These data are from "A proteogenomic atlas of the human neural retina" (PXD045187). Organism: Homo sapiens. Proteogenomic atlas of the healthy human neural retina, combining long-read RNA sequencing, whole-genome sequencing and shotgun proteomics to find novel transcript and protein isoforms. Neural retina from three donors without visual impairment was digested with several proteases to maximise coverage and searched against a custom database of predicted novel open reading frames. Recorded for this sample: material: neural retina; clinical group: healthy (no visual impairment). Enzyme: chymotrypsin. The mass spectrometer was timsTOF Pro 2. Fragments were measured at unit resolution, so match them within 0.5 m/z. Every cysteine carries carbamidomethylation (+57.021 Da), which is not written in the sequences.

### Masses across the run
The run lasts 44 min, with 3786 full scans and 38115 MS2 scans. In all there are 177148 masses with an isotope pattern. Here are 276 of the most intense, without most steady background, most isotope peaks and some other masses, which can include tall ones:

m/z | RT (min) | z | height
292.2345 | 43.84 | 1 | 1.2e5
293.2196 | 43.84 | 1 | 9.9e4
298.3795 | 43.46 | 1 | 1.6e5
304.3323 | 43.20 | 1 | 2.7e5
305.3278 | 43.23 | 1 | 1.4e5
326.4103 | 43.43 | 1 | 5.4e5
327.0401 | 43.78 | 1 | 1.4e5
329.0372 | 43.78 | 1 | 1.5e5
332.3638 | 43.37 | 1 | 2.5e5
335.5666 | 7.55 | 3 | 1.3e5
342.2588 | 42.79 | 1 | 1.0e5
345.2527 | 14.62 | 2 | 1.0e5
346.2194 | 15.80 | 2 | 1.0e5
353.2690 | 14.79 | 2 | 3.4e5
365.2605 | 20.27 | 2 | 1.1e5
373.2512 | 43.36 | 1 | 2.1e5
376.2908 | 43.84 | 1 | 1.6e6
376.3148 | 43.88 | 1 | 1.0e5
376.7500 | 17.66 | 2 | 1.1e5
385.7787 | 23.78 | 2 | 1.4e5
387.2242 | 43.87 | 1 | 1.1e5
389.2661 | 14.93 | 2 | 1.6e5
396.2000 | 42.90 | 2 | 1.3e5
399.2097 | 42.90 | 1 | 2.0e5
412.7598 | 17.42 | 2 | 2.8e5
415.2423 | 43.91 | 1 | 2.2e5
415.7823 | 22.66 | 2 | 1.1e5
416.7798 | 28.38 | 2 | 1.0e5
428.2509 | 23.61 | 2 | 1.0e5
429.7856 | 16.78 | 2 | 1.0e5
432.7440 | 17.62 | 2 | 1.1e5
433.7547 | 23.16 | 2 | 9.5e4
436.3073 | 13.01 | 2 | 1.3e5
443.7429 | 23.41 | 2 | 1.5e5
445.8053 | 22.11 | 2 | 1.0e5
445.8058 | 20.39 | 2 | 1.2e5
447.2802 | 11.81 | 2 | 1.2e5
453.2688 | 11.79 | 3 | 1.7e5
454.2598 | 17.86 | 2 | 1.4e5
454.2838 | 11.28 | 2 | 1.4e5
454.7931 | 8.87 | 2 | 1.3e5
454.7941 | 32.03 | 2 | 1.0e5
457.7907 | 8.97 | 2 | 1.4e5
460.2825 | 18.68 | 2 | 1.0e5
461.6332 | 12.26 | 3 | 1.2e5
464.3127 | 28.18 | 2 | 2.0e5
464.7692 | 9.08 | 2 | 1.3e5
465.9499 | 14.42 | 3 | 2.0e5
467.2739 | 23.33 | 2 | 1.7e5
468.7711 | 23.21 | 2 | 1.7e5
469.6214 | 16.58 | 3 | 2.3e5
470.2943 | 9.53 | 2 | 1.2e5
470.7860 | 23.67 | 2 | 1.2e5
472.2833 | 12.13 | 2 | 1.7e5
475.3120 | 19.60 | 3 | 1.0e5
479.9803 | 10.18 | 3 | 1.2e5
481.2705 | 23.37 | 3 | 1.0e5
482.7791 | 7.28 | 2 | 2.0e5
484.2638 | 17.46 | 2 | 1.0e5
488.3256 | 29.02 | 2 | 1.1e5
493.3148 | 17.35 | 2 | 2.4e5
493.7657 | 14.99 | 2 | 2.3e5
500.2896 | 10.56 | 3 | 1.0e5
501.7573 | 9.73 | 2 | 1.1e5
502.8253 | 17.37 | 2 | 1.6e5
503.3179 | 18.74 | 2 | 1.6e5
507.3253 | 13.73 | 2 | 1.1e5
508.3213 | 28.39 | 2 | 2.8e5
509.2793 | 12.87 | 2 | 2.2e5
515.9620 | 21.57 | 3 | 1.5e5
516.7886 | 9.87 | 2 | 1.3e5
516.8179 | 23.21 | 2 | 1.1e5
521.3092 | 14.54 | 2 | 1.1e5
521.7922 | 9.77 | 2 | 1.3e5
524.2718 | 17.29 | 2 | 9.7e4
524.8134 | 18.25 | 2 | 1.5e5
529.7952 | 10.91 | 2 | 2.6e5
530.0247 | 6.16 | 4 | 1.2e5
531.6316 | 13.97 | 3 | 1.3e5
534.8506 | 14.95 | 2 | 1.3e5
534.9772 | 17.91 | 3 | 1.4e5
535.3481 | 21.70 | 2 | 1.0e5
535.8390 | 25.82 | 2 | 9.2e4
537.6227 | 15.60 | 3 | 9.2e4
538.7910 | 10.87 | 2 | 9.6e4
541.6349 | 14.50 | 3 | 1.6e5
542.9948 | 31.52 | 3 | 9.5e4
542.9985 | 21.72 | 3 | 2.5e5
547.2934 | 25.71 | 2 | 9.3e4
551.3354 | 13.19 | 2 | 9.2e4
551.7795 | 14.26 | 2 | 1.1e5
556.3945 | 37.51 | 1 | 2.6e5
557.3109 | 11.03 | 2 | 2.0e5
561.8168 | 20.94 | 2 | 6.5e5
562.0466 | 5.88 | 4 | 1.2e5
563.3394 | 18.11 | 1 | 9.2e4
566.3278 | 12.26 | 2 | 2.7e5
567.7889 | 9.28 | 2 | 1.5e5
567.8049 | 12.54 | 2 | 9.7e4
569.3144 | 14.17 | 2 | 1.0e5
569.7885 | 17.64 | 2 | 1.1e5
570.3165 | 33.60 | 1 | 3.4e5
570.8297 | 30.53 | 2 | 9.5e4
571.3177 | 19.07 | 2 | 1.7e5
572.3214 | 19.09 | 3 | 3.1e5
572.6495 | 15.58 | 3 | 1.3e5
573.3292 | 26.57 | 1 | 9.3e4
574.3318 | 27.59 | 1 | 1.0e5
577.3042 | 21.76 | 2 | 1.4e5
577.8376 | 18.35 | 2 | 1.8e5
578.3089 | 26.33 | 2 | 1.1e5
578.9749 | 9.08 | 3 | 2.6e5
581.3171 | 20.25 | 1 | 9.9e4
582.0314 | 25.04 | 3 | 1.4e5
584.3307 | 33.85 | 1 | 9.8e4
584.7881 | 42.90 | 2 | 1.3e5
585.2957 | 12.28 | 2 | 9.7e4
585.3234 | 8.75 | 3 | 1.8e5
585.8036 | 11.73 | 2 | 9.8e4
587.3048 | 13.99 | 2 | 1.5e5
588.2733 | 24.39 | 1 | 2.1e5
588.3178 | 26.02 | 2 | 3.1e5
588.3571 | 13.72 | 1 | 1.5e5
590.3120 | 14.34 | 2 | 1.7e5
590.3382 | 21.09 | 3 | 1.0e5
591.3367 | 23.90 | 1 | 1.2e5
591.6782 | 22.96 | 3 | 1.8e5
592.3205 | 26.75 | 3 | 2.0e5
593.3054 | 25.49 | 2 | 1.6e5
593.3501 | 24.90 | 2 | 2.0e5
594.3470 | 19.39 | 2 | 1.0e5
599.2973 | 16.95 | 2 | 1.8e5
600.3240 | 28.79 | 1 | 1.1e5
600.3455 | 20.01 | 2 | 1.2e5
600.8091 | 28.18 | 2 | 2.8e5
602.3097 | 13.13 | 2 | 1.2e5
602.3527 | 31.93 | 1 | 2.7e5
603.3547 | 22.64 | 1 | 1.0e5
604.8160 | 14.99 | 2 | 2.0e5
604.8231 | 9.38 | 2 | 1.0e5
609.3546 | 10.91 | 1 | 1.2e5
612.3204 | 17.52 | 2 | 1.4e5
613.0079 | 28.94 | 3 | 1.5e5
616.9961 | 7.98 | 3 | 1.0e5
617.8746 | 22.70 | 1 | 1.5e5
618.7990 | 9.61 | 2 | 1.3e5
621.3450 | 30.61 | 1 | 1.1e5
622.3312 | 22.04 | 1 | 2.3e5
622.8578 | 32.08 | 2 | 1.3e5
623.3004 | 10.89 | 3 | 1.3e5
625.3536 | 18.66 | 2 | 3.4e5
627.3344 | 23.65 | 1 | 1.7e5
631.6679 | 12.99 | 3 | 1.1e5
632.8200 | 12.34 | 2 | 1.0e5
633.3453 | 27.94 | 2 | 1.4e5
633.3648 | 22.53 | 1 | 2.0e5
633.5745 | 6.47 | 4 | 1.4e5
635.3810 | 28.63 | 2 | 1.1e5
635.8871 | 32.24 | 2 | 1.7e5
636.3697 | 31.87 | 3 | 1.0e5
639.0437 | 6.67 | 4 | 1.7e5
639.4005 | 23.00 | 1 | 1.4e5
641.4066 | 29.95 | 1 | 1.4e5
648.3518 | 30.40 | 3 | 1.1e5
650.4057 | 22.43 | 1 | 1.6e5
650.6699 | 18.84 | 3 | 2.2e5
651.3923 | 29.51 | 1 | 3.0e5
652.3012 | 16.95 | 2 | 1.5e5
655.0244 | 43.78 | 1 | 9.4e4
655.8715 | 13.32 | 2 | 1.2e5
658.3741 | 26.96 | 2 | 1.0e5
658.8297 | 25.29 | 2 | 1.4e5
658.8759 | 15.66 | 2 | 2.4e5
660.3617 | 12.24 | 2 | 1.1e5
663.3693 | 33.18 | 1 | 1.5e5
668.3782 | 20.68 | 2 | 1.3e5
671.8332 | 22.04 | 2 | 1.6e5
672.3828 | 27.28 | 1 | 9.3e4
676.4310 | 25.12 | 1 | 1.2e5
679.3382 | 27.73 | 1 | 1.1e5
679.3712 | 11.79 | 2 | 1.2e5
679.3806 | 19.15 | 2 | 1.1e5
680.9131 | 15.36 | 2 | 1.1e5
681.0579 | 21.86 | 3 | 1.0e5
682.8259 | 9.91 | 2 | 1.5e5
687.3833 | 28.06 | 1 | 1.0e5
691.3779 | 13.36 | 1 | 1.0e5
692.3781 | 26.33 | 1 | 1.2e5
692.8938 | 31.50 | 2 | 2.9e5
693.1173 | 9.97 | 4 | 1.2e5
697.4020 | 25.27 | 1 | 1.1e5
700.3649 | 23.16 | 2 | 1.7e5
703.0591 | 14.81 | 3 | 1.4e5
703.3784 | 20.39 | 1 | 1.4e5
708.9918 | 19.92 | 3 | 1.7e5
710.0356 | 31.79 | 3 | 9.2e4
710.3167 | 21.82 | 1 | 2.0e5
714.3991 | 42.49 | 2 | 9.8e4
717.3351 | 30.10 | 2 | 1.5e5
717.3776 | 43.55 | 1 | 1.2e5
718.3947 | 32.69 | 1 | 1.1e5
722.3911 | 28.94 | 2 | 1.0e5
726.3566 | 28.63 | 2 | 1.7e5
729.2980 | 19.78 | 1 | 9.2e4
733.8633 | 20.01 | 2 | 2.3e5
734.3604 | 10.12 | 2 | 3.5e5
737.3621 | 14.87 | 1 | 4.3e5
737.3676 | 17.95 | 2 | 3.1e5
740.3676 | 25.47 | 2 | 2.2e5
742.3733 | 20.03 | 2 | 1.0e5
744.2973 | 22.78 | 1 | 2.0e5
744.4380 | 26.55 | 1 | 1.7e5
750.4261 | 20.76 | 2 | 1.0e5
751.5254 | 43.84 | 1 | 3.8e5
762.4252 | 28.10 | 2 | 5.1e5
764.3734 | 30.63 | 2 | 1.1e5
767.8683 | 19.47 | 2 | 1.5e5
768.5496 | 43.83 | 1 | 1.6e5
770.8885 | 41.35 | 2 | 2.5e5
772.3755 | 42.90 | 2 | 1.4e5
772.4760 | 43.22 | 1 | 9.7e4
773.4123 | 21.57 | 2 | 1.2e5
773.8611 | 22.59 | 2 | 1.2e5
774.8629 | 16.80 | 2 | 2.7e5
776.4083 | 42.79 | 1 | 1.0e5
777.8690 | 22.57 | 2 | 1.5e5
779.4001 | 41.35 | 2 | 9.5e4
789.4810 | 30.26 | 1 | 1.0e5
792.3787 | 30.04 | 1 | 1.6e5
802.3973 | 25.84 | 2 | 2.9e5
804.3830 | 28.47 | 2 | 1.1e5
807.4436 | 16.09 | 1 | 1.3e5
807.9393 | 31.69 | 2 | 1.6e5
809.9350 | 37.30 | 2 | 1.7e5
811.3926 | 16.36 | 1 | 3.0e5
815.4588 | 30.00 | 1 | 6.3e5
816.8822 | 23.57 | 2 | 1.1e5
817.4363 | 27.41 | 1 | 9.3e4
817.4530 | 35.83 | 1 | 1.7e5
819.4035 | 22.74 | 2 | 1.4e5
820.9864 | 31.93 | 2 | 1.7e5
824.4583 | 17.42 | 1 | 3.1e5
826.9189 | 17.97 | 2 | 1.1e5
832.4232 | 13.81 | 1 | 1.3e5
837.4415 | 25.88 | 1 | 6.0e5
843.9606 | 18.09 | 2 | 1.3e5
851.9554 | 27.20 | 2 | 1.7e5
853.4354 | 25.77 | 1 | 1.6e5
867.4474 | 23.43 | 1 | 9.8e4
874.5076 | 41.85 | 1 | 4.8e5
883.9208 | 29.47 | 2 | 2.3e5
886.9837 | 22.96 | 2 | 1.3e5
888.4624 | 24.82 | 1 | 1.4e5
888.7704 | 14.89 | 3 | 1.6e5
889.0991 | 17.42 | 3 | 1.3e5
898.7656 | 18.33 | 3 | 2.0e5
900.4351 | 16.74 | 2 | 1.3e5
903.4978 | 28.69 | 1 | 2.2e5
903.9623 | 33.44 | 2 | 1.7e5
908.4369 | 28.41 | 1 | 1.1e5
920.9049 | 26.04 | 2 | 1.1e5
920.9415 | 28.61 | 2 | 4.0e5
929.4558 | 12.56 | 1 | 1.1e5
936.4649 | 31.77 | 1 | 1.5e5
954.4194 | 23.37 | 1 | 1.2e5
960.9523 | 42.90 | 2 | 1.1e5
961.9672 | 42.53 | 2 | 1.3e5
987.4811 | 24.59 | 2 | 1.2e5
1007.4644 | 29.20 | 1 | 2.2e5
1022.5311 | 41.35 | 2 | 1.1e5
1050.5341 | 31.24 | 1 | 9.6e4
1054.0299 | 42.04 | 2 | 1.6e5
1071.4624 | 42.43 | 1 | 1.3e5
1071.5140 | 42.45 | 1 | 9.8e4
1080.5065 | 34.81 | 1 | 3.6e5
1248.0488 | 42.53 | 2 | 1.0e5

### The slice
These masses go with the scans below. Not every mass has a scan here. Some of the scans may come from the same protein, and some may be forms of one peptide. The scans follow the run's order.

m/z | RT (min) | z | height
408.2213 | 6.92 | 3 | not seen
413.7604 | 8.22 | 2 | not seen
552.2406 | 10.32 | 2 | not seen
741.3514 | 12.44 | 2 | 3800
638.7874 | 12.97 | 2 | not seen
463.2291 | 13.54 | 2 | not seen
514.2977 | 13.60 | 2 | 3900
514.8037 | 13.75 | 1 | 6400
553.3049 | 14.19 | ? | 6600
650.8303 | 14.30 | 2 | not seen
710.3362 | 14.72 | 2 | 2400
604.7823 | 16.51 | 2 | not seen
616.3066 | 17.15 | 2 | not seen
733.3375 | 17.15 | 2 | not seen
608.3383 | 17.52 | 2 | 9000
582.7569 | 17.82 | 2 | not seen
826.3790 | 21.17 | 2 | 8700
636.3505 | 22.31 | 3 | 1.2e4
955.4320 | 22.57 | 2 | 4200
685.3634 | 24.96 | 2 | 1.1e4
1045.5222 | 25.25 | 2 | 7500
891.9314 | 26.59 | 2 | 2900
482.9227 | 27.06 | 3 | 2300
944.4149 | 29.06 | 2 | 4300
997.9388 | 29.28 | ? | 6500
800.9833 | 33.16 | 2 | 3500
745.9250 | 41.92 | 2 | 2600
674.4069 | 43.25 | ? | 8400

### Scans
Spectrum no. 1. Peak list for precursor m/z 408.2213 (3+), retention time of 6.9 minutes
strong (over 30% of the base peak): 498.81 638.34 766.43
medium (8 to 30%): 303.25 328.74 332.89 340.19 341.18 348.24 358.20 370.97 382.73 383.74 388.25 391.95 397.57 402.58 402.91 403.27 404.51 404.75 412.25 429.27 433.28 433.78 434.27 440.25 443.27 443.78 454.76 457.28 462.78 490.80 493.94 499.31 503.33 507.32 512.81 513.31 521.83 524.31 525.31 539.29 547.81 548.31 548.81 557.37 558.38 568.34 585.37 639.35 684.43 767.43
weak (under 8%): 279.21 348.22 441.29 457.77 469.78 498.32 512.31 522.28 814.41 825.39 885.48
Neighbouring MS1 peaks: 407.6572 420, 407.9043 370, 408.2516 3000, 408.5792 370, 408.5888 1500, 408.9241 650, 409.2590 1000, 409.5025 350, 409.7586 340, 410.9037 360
Ion assignments:
524.31,y4
638.34,y5
766.43,y6
383.74,y6++
433.28,y7++
490.80,y8++
547.81,y9++
358.20,b3
457.28,b4
585.37,b5
507.32,y4-NH3
340.19,b3-H2O
440.25,b4-NH3
512.31,b9-H2O++
429.27,a4
341.18,b3-NH3 or b6-H2O++
525.31,y4 isotope
639.35,y5 isotope
767.43,y6 isotope
Putative IDs: {"KNDVKNRSVY": 0.98}

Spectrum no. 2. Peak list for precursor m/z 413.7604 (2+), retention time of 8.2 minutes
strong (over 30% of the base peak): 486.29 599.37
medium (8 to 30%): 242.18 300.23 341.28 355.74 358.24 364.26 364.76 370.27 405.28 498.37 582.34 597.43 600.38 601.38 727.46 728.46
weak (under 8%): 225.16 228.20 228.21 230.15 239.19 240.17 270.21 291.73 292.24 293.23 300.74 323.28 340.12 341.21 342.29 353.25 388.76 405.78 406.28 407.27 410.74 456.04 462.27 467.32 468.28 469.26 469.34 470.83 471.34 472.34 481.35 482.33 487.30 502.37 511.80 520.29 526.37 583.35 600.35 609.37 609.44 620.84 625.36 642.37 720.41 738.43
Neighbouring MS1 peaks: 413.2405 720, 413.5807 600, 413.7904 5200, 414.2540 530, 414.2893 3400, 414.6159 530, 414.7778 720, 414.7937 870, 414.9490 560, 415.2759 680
Ion assignments:
230.15,y2
358.24,y3
486.29,y4
599.37,y5
300.23,y5++
727.46,y6
364.26,y6++
228.20,b2
341.28,b3
597.43,b5
582.34,y5-NH3
323.28,b3-H2O
487.30,y4 isotope
583.35,y5-NH3 isotope
600.35,y5 isotope
728.46,y6 isotope
Putative IDs: {"VKLQKPN": 0.99}

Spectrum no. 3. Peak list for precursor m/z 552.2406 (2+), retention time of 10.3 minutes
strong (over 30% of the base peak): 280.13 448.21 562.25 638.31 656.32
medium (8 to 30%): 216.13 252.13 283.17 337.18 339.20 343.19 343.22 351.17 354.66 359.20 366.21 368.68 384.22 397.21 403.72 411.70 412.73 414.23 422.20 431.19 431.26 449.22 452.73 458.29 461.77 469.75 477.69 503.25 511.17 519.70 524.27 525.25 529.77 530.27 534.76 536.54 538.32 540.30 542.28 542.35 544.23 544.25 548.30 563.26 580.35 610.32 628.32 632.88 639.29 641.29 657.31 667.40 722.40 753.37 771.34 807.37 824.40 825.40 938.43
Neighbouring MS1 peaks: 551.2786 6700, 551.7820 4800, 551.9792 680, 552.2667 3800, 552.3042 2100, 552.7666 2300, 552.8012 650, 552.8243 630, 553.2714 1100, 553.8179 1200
Ion assignments:
280.13,y2
351.17,y3
448.21,y4
562.25,y5
343.19,b3
414.23,b4
542.28,b5
656.32,b6
753.37,b7
824.40,b8
938.43,b9
431.19,y4-NH3
397.21,b4-NH3
524.27,b5-H2O
638.31,b6-H2O
807.37,b8-NH3
216.13,a2
449.22,y4 isotope
563.26,y5 isotope
657.31,b6 isotope
825.40,b8 isotope
Putative IDs: {"QDVAQNPANM[+15.9949]": 0.99}

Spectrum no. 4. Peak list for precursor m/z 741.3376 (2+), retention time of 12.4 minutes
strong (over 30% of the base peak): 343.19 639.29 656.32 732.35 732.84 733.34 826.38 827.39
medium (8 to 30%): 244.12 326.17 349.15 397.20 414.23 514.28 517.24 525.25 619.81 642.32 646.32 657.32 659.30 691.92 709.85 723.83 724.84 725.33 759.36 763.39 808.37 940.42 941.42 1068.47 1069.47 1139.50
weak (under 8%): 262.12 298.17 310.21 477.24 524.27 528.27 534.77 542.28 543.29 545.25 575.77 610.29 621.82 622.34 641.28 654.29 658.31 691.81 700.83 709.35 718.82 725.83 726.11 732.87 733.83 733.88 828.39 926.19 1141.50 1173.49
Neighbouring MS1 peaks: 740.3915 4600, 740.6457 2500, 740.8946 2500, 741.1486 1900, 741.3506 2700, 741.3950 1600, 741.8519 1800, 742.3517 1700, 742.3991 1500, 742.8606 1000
Compared with scan 3, this peptide measures about 378.19 Da heavier. Shared peaks include that scan's b3, b4, b5 and b6. Moved by the same mass: scan 3's y2 to 658.31 (y5 here), y4 to 826.38 (y7 here), y5 to 940.42 (y8 here).
Ion assignments:
310.21,y2
658.31,y5
826.38,y7
940.42,y8
1068.47,y9
534.77,y9++
1139.50,y10
619.81,y11++
244.12,b2
343.19,b3
414.23,b4
542.28,b5
656.32,b6
641.28,y5-NH3
808.37,y7-H2O
326.17,b3-NH3
524.27,b5-H2O
525.25,b5-NH3
639.29,b6-NH3
514.28,a5
725.33,a7
397.20,y3 or b4-NH3
732.35,prec-H2O++
657.32,b6 isotope
827.39,y7 isotope
1069.47,y9 isotope
Putative IDs: {"QDVAQNPANM[+15.9949]SKY": 0.99}

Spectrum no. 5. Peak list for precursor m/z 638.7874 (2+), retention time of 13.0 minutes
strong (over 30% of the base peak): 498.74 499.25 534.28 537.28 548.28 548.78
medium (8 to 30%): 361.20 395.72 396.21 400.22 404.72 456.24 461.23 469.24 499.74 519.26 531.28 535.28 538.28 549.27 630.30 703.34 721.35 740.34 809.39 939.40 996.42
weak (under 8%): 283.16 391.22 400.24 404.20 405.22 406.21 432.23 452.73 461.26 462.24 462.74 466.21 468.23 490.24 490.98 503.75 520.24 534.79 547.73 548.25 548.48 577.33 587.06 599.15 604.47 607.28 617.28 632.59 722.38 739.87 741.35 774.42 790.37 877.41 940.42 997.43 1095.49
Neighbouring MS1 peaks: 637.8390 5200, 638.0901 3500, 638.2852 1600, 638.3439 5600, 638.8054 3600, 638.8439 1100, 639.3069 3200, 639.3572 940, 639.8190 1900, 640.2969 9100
Ion assignments:
469.24,y4
740.34,y7
877.41,y8
400.22,b3
537.28,b4
721.35,b6
361.20,b6++
404.72,b7++
939.40,b8
996.42,b9
498.74,b9++
1095.49,b10
548.28,b10++
519.26,b4-H2O
617.28,b5-NH3
703.34,b6-H2O
790.37,b7-H2O
741.35,y7 isotope
940.42,b8 isotope
997.43,b9 isotope
Putative IDs: {"RQDHPSSMGVY": 0.99}

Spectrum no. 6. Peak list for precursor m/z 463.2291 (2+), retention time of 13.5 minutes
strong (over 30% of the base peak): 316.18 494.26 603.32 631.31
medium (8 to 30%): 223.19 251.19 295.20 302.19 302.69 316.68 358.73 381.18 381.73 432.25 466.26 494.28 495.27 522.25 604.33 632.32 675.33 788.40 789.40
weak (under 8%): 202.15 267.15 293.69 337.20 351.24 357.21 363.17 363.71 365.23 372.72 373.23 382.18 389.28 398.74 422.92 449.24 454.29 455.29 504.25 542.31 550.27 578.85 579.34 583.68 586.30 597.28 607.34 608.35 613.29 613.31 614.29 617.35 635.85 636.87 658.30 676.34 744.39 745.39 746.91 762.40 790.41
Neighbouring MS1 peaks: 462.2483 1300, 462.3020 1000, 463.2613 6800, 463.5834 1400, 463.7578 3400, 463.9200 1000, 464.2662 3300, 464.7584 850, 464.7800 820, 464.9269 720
Ion assignments:
295.20,y2
432.25,y3
675.33,y5
788.40,y6
251.19,b2
365.23,b3
494.26,b4
631.31,b5
316.18,b5++
744.39,b6
658.30,y5-NH3
613.29,b5-H2O
614.29,b5-NH3
223.19,a2
337.20,a3
466.26,a4
603.32,a5
632.32,b5 isotope
676.34,y5 isotope
Putative IDs: {"HLNEHLY": 0.99}

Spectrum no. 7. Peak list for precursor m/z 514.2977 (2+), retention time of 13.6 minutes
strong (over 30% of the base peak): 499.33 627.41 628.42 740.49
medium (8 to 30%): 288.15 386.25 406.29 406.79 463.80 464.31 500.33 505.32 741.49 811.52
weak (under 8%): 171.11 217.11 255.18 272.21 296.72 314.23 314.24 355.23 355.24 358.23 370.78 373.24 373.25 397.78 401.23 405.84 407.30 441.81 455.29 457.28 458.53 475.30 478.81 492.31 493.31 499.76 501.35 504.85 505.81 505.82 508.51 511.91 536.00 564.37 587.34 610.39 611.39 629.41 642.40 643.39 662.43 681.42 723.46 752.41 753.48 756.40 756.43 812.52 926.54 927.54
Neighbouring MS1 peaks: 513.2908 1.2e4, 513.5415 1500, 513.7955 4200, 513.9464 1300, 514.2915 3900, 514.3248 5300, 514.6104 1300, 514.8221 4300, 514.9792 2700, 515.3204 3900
Ion assignments:
272.21,y2
386.25,y3
499.33,y4
627.41,y5
314.23,y5++
740.49,y6
370.78,y6++
811.52,y7
406.29,y7++
926.54,y8
463.80,y8++
217.11,b2
288.15,b3
401.23,b4
642.40,b6
756.43,b7
255.18,y2-NH3
610.39,y5-NH3
723.46,y6-NH3
373.24,a4
505.32,prec-H2O++
628.42,y5 isotope
643.39,b6 isotope
741.49,y6 isotope
812.52,y7 isotope
927.54,y8 isotope
Putative IDs: {"TDAIKLNPR": 0.99}

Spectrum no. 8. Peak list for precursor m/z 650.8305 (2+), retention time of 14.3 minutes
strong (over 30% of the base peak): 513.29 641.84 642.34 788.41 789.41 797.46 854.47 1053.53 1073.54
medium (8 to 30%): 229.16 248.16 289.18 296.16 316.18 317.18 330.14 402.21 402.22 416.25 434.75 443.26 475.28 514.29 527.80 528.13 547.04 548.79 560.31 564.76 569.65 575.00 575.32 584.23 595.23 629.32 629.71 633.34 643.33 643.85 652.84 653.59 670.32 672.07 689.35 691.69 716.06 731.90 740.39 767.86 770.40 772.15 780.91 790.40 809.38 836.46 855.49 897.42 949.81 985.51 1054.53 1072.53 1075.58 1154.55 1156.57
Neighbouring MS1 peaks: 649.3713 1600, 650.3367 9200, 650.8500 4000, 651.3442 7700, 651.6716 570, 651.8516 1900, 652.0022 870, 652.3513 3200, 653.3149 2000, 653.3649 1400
Ion assignments:
248.16,y2
416.25,y4
513.29,y5
740.39,y7
797.46,y8
854.47,y9
985.51,y10
1072.53,y11
229.16,b2
316.18,b3
689.35,b7
788.41,b8
1053.53,b11
1154.55,b12
836.46,y9-H2O
770.40,b8-H2O
641.84,prec-H2O++
514.29,y5 isotope
789.41,b8 isotope
855.49,y9 isotope
Putative IDs: {"VESMGGKVPPATQ": 0.99}

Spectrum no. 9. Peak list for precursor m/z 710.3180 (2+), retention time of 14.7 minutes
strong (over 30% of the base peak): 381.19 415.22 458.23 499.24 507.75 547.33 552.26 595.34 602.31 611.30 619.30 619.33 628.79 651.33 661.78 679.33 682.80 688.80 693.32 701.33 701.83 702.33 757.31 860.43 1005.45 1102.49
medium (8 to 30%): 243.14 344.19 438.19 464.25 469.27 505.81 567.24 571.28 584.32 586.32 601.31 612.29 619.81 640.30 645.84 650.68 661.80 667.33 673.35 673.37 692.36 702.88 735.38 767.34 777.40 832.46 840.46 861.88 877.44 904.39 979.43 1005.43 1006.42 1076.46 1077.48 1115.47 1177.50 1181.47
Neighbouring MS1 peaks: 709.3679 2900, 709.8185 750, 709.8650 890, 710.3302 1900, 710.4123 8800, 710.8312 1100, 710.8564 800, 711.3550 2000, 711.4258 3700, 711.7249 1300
Ion assignments:
602.31,y5
673.35,y6
904.39,y8
1005.45,y9
1076.46,y10
1177.50,y11
243.14,b2
344.19,b3
415.22,b4
584.32,y5-H2O
499.24,b5-NH3
701.33,prec-H2O++
1006.42,y9 isotope
Putative IDs: {"QNTATACAPVSHY": 0.99}

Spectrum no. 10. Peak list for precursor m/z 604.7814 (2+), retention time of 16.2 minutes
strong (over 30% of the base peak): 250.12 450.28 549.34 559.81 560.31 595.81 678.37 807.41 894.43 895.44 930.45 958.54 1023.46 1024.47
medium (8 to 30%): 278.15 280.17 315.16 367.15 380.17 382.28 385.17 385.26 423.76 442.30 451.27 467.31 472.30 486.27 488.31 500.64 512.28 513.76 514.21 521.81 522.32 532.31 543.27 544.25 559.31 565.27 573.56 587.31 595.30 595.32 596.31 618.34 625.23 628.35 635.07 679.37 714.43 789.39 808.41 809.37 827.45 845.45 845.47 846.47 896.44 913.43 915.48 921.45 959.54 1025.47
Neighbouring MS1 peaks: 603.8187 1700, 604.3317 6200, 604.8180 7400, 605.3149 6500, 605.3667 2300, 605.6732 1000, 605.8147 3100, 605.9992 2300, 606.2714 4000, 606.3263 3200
Ion assignments:
450.28,y3
549.34,y4
678.37,y5
807.41,y6
894.43,y7
1023.46,y8
512.28,y8++
315.16,b3
915.48,b8
532.31,y4-NH3
789.39,y6-H2O
385.17,b4-NH3
514.21,b5-NH3
595.81,prec-H2O++
451.27,y3 isotope
679.37,y5 isotope
808.41,y6 isotope
895.44,y7 isotope
Putative IDs: {"ANESEEVRQF": 0.99}

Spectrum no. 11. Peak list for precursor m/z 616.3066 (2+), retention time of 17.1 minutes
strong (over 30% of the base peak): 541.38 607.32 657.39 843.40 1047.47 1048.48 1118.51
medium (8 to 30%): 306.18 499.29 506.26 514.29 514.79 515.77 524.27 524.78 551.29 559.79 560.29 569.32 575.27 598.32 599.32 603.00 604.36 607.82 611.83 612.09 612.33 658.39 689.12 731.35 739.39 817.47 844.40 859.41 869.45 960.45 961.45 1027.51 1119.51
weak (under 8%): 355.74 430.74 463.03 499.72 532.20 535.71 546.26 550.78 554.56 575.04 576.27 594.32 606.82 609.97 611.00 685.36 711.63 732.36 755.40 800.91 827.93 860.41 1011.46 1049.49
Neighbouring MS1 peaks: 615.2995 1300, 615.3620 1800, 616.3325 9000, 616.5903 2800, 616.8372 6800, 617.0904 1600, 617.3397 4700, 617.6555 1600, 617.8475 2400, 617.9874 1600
Ion assignments:
306.18,y2
575.27,y5
731.35,y6
859.41,y7
960.45,y8
1047.47,y9
524.27,y9++
1118.51,y10
559.79,y10++
657.39,b6
869.45,b8
1027.51,b10
514.29,b10++
550.78,y10-H2O++
607.32,prec-H2O++
576.27,y5 isotope
658.39,b6 isotope
732.36,y6 isotope
860.41,y7 isotope
1048.48,y9 isotope
1119.51,y10 isotope
Putative IDs: {"IASTQRPDGTW": 0.99}

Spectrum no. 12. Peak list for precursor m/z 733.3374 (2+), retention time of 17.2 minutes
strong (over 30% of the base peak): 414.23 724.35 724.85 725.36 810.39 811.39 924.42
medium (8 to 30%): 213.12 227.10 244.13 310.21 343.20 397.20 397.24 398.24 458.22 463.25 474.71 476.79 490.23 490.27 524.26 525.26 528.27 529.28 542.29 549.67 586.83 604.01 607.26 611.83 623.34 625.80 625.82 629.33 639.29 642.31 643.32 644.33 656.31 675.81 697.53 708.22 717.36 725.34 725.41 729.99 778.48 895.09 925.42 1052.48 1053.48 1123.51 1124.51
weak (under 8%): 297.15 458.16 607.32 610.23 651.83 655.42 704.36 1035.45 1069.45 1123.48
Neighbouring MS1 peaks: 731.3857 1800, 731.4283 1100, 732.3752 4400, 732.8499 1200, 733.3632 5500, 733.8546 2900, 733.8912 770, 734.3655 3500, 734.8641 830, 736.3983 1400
Against scan 4, the neutral mass is about 16.00 Da lighter. Recurring here: that scan's b2, b3, b4, b5, b6 and y2. Moved by the same mass: that scan's y5 to 642.31, y7 to 810.39, y8 to 924.42, y9 to 1052.48, y10 to 1123.51.
Ion assignments:
310.21,y2
528.27,y4
642.31,y5
810.39,y7
924.42,y8
1052.48,y9
1123.51,y10
611.83,y11++
244.13,b2
343.20,b3
414.23,b4
542.29,b5
656.31,b6
1069.45,b10
1035.45,y9-NH3
227.10,b2-NH3
524.26,b5-H2O
525.26,b5-NH3
639.29,b6-NH3
397.20,y3 or b4-NH3
724.35,prec-H2O++
811.39,y7 isotope
925.42,y8 isotope
Putative IDs: {"QDVAQNPANMSKY": 0.98}

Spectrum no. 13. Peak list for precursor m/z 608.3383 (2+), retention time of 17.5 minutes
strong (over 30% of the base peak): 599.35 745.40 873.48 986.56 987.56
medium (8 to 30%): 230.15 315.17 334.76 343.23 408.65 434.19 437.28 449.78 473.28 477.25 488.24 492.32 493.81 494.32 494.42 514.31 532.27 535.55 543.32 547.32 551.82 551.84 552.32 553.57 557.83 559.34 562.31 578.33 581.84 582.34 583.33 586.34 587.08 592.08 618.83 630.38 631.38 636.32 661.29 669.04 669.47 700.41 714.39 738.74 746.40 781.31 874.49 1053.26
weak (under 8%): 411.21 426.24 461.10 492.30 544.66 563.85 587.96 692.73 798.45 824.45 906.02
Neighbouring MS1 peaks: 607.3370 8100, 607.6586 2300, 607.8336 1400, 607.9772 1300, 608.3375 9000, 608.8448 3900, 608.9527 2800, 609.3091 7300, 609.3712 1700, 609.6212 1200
Ion assignments:
559.34,y5
630.38,y6
745.40,y7
873.48,y8
437.28,y8++
986.56,y9
493.81,y9++
557.83,y10++
230.15,b2
343.23,b3
586.34,b5
315.17,a3
599.35,prec-H2O++
746.40,y7 isotope
874.49,y8 isotope
987.56,y9 isotope
Putative IDs: {"TQIKDAVRDGL": 0.99}

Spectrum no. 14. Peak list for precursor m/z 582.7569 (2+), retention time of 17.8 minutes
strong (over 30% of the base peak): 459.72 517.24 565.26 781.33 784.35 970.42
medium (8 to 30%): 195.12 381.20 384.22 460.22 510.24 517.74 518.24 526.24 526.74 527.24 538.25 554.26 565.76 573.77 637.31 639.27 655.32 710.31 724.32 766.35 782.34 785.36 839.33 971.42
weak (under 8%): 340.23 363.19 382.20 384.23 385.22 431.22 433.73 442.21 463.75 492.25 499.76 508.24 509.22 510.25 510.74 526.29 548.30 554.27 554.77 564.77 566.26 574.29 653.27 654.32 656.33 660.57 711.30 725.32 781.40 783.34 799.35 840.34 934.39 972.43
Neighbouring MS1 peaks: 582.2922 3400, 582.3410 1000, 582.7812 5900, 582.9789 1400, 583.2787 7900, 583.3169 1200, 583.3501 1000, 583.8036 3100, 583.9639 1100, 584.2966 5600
Ion assignments:
384.22,y3
526.24,y5
655.32,y6
784.35,y7
970.42,y8
554.26,y9++
195.12,b2
381.20,b3
510.24,b4
639.27,b5
710.31,b6
781.33,b7
459.72,b8++
517.24,b9++
508.24,y5-H2O
637.31,y6-H2O
766.35,y7-H2O
363.19,b3-H2O
492.25,b4-H2O
573.77,prec-H2O++
382.20,b3 isotope
656.33,y6 isotope
711.30,b6 isotope
785.36,y7 isotope
971.42,y8 isotope
Putative IDs: {"GHWEEAAHDL": 0.99}

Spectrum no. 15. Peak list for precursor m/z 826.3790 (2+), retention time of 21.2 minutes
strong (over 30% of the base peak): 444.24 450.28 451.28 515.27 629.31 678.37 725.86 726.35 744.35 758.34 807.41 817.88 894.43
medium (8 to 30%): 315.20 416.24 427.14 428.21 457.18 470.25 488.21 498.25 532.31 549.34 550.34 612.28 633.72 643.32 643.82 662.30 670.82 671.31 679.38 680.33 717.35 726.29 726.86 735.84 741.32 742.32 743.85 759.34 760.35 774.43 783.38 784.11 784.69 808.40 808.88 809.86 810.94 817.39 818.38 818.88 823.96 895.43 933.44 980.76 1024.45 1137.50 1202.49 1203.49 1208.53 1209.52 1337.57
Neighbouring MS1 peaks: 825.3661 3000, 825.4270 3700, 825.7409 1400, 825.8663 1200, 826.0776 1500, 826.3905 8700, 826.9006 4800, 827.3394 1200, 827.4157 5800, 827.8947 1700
Against scan 10, this peptide measures about 443.20 Da heavier. Recurring here: scan 10's y3, y4, y5, y6 and y7. Moved by the same mass: that scan's b3 to 758.34 (b7 here).
Ion assignments:
450.28,y3
549.34,y4
678.37,y5
807.41,y6
894.43,y7
1137.50,y9
1208.53,y10
1337.57,y11
725.86,y12++
315.20,b3
444.24,b4
515.27,b5
629.31,b6
758.34,b7
1202.49,b11
532.31,y4-NH3
427.14,b4-NH3
498.25,b5-NH3
612.28,b6-NH3
741.32,b7-NH3
416.24,a4
550.34,y4 isotope
679.38,y5 isotope
759.34,b7 isotope
808.40,y6 isotope
895.43,y7 isotope
1203.49,b11 isotope
1209.52,y10 isotope
Putative IDs: {"SNIEANESEEVRQF": 0.99}

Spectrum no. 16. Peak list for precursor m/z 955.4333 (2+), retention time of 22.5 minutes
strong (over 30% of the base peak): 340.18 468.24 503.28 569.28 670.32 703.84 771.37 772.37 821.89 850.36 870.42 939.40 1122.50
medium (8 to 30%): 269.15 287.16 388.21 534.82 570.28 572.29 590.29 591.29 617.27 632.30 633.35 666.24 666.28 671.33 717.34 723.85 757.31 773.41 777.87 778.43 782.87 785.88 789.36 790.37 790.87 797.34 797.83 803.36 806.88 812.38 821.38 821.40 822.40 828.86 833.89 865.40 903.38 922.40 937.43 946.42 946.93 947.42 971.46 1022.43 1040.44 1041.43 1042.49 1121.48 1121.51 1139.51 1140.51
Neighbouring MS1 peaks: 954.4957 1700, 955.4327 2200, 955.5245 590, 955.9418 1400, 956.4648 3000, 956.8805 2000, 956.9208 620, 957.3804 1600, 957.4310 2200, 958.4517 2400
Ion assignments:
340.18,y3
468.24,y4
569.28,y5
670.32,y6
771.37,y7
870.42,y8
971.46,y9
1042.49,y10
287.16,b4
666.28,b7
939.40,b10
1040.44,b11
1139.51,b12
850.36,b9-H2O
1022.43,b11-H2O
1121.48,b12-H2O
269.15,y2 or b4-H2O
946.42,prec-H2O++
570.28,y5 isotope
671.33,y6 isotope
1041.43,b11 isotope
1140.51,b12 isotope
Putative IDs: {"GTGAYDTTTATVTTTQASY": 0.99}

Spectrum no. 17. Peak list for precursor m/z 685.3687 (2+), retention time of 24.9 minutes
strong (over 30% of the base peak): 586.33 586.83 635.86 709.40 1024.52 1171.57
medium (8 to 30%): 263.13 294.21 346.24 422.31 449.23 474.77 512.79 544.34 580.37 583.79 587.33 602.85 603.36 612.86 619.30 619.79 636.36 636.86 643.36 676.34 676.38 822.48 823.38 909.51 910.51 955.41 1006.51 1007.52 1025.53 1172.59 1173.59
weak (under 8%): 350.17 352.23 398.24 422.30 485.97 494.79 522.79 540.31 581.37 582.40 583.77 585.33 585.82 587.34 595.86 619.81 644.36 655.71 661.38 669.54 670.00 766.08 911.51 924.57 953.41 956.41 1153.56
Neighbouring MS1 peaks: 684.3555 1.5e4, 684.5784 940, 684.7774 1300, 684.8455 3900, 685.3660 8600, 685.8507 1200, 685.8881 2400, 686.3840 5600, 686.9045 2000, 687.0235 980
Ion assignments:
294.21,y2
422.31,y3
580.37,y5
709.40,y6
822.48,y7
909.51,y8
1024.52,y9
512.79,y9++
1171.57,y10
586.33,y10++
635.86,y11++
346.24,b3
661.38,b6
602.85,b11++
1006.51,y9-H2O
1153.56,y10-H2O
643.36,b6-H2O
676.38,prec-H2O++
581.37,y5 isotope
823.38,y7 isotope
910.51,y8 isotope
1025.53,y9 isotope
1172.59,y10 isotope
Putative IDs: {"VVFDSIESAKKF": 0.99}

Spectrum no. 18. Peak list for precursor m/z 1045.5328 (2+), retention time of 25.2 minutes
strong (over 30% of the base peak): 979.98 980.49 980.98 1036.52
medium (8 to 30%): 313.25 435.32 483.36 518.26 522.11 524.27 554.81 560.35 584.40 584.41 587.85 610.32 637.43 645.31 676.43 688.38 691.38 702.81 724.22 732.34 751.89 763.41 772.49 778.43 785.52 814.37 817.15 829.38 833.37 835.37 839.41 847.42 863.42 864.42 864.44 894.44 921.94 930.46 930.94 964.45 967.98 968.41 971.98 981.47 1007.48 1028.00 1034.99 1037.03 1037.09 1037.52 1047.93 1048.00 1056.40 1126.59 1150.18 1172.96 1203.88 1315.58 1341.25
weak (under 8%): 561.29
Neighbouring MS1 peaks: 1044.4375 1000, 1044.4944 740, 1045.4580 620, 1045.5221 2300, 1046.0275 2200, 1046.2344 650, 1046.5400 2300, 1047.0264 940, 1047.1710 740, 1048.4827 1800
Ion assignments:
691.38,y7
863.42,y9
964.45,y10
313.25,b3
483.36,b5
584.40,b6
1126.59,b11
637.43,b7-H2O
979.98,b20++ or y20-H2O++
1036.52,prec-H2O++
Putative IDs: {"IAKVATAQDDITGDGTTSNVL": 0.90}

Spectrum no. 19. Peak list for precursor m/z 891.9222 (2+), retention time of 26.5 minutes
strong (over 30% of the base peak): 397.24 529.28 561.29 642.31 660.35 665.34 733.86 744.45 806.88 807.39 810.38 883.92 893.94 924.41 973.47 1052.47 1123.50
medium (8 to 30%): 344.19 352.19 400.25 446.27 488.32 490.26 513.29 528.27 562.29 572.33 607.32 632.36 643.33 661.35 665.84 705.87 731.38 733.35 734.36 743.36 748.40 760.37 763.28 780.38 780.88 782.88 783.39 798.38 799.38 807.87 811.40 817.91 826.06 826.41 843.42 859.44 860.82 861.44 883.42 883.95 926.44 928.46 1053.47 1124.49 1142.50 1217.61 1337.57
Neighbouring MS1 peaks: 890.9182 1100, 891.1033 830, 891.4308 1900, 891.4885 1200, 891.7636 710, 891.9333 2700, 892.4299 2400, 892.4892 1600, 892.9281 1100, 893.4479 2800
Relative to scan 12, the neutral mass is about 317.17 Da heavier. The peaks in common include scan 12's y4, y5, y7, y8, y9 and y10. Shifted by that mass: scan 12's b2 to 561.29 (b5 here), b3 to 660.35 (b6 here), b4 to 731.38 (b7 here), b5 to 859.44 (b8 here), b6 to 973.47 (b9 here).
Ion assignments:
397.24,y3
528.27,y4
642.31,y5
810.38,y7
924.41,y8
1052.47,y9
1123.50,y10
1337.57,y12
733.35,y13++
806.88,y14++
446.27,b4
561.29,b5
660.35,b6
731.38,b7
859.44,b8
973.47,b9
632.36,a6
661.35,b6 isotope
811.40,y7 isotope
1124.49,y10 isotope
Putative IDs: {"VAFQDVAQNPANMSKY": 0.99}

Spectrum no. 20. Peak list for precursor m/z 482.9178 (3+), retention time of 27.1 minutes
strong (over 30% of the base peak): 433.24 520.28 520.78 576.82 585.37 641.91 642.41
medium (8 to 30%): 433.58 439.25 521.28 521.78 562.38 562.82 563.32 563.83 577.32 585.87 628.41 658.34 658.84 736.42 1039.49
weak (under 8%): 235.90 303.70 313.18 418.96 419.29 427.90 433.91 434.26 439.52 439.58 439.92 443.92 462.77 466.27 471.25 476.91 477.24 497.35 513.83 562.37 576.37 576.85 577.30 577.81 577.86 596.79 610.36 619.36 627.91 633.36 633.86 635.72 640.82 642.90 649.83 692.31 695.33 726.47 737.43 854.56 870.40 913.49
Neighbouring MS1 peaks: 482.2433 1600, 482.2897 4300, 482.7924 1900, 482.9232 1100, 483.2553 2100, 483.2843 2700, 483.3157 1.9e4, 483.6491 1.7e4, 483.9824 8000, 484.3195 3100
Ion assignments:
576.82,y5
692.31,y6
642.41,b7
870.40,b9
596.79,b12++
Putative IDs: {"AQAKVGSLDNAHHV": 0.20, "RHLLSNDGYPFK": 0.10}
More than one sequence is compatible with the scan.

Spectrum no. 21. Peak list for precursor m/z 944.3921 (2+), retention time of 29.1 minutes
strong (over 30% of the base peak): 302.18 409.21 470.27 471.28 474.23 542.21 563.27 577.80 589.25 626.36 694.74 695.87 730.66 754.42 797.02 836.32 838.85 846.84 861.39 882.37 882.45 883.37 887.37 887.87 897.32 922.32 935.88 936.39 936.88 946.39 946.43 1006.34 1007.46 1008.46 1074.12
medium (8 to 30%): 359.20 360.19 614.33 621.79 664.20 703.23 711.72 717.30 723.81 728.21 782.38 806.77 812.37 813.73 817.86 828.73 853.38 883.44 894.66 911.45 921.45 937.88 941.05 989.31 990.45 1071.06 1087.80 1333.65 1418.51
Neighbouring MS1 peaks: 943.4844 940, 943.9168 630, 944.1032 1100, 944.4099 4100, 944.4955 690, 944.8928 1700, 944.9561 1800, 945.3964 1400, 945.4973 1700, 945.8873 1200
Ion assignments:
302.18,y2
470.27,y4
626.36,y5
754.42,y7
883.44,y8
838.85,y15++
887.37,y16++
359.20,b3
474.23,b4
589.25,b5
1418.51,b13
Putative IDs: {"NPFDDDGEDEGARPAPW": 0.99}

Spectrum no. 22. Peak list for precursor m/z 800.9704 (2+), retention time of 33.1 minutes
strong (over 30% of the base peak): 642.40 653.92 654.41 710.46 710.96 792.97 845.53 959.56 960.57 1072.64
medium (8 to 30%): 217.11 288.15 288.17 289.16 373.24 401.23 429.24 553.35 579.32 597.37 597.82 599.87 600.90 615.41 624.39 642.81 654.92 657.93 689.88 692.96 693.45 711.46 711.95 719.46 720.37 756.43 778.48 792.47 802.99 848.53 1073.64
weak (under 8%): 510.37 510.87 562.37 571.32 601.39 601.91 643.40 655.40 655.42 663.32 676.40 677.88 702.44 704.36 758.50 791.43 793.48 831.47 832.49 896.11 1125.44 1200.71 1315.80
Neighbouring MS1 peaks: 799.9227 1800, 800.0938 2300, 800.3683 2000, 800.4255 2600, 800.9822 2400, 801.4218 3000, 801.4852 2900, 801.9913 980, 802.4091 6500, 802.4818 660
Relative to scan 7, this peptide measures about 573.35 Da heavier. The peaks in common include that scan's b2, b3, b4, b6 and b7. Shifted by that mass, divided by the ion's charge: scan 7's y2 to 845.53 (y7 here), y3 to 959.56 (y8 here), y4 to 1072.64 (y9 here), y5 to 1200.71 (y10 here), y5++ to 600.90 (y10++ here).
Ion assignments:
845.53,y7
959.56,y8
1072.64,y9
1200.71,y10
600.90,y10++
692.96,y12++
217.11,b2
288.15,b3
401.23,b4
642.40,b6
756.43,b7
597.37,b11++
653.92,b12++
710.46,b13++
624.39,b6-H2O
373.24,a4
960.57,y8 isotope
1073.64,y9 isotope
Putative IDs: {"TDAIKLNPRLAILY": 0.99}

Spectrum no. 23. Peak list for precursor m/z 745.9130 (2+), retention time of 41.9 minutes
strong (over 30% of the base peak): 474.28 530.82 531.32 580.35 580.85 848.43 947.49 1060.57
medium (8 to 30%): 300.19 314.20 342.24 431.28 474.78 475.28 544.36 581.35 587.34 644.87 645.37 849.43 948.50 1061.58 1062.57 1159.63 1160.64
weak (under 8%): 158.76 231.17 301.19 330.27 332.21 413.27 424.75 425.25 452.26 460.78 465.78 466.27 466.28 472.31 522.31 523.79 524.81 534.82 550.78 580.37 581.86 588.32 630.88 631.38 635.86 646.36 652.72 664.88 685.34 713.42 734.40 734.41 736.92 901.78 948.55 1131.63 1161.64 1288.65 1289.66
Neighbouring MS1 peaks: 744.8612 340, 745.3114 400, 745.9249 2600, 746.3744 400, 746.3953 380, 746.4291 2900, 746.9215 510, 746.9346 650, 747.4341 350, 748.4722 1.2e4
Ion assignments:
332.21,y3
431.28,y4
544.36,y5
472.31,b4
587.34,b5
734.41,b6
848.43,b7
947.49,b8
474.28,b8++
1060.57,b9
530.82,b9++
1159.63,b10
580.35,b10++
1288.65,b11
644.87,b11++
314.20,y3-H2O
413.27,y4-H2O
1131.63,a10
736.92,prec-H2O++
588.32,b5 isotope
849.43,b7 isotope
948.50,b8 isotope
1061.58,b9 isotope
1160.64,b10 isotope
1289.66,b11 isotope
Putative IDs: {"RLTTDFNVIVEAL": 0.99}

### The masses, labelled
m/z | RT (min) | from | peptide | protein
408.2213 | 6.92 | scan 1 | KNDVKNRSVY | SSB
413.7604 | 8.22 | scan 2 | VKLQKPN | ST13 (or a close relative)
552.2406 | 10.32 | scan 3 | QDVAQNPANM[+15.9949] | ST13 (or a close relative)
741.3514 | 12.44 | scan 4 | QDVAQNPANM[+15.9949]SKY | ST13 (or a close relative)
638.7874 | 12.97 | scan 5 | RQDHPSSMGVY | EWSR1
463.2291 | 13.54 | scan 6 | HLNEHLY | CAPNS1
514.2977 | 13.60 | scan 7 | TDAIKLNPR | ST13 (or a close relative)
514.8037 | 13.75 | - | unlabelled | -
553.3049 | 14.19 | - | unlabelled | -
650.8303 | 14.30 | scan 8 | VESMGGKVPPATQ | ST13 (or a close relative)
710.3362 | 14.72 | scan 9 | QNTATACAPVSHY | PHAX
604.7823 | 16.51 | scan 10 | ANESEEVRQF | CAPNS1
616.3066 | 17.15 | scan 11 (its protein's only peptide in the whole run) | IASTQRPDGTW | PYM1 (rests on one peptide)
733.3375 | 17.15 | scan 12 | QDVAQNPANMSKY | ST13 (or a close relative)
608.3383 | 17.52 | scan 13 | TQIKDAVRDGL | CCT6A
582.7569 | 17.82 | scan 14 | GHWEEAAHDL | ST13 (or a close relative)
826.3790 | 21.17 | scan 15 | SNIEANESEEVRQF | CAPNS1
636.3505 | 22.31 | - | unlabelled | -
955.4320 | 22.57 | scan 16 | GTGAYDTTTATVTTTQASY | EWSR1
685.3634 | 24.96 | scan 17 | VVFDSIESAKKF | SSB
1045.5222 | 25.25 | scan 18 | IAKVATAQDDITGDGTTSNVL | CCT6A
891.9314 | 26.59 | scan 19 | VAFQDVAQNPANMSKY | ST13 (or a close relative)
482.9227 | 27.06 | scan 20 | AQAKVGSLDNAHHV (only a guess) | -
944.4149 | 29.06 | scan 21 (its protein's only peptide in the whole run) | NPFDDDGEDEGARPAPW | SNAP29 (rests on one peptide)
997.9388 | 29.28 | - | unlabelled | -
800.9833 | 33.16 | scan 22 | TDAIKLNPRLAILY | ST13 (or a close relative)
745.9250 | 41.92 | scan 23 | RLTTDFNVIVEAL | SSB
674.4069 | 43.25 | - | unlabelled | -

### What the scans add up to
- Scans 1, 17 and 23: 3 peptides of Lupus La protein (SSB, P05455). These scans cover residues 60-72, 105-114 and 156-167 of its 408 residues.
- Scans 2, 3, 4, 7, 8, 12, 14, 19 and 22: 8 peptides of Hsc70-interacting protein (ST13, P50502). These scans cover residues 35-47, 138-151, 159-165, 196-205 and 333-348 of its 369 residues. Each could also come from a close relative.
- Scans 5 and 16: 2 peptides of RNA-binding protein EWS (EWSR1, Q01844). These scans cover residues 94-112 and 268-278 of its 656 residues.
- Scans 6, 10 and 15: 3 peptides of Calpain small subunit 1 (CAPNS1, P04632). These scans cover residues 88-101 and 204-210 of its 268 residues.
- Scans 13 and 18: 2 peptides of T-complex protein 1 subunit zeta (CCT6A, P40227). These scans cover residues 77-97 and 385-395 of its 531 residues.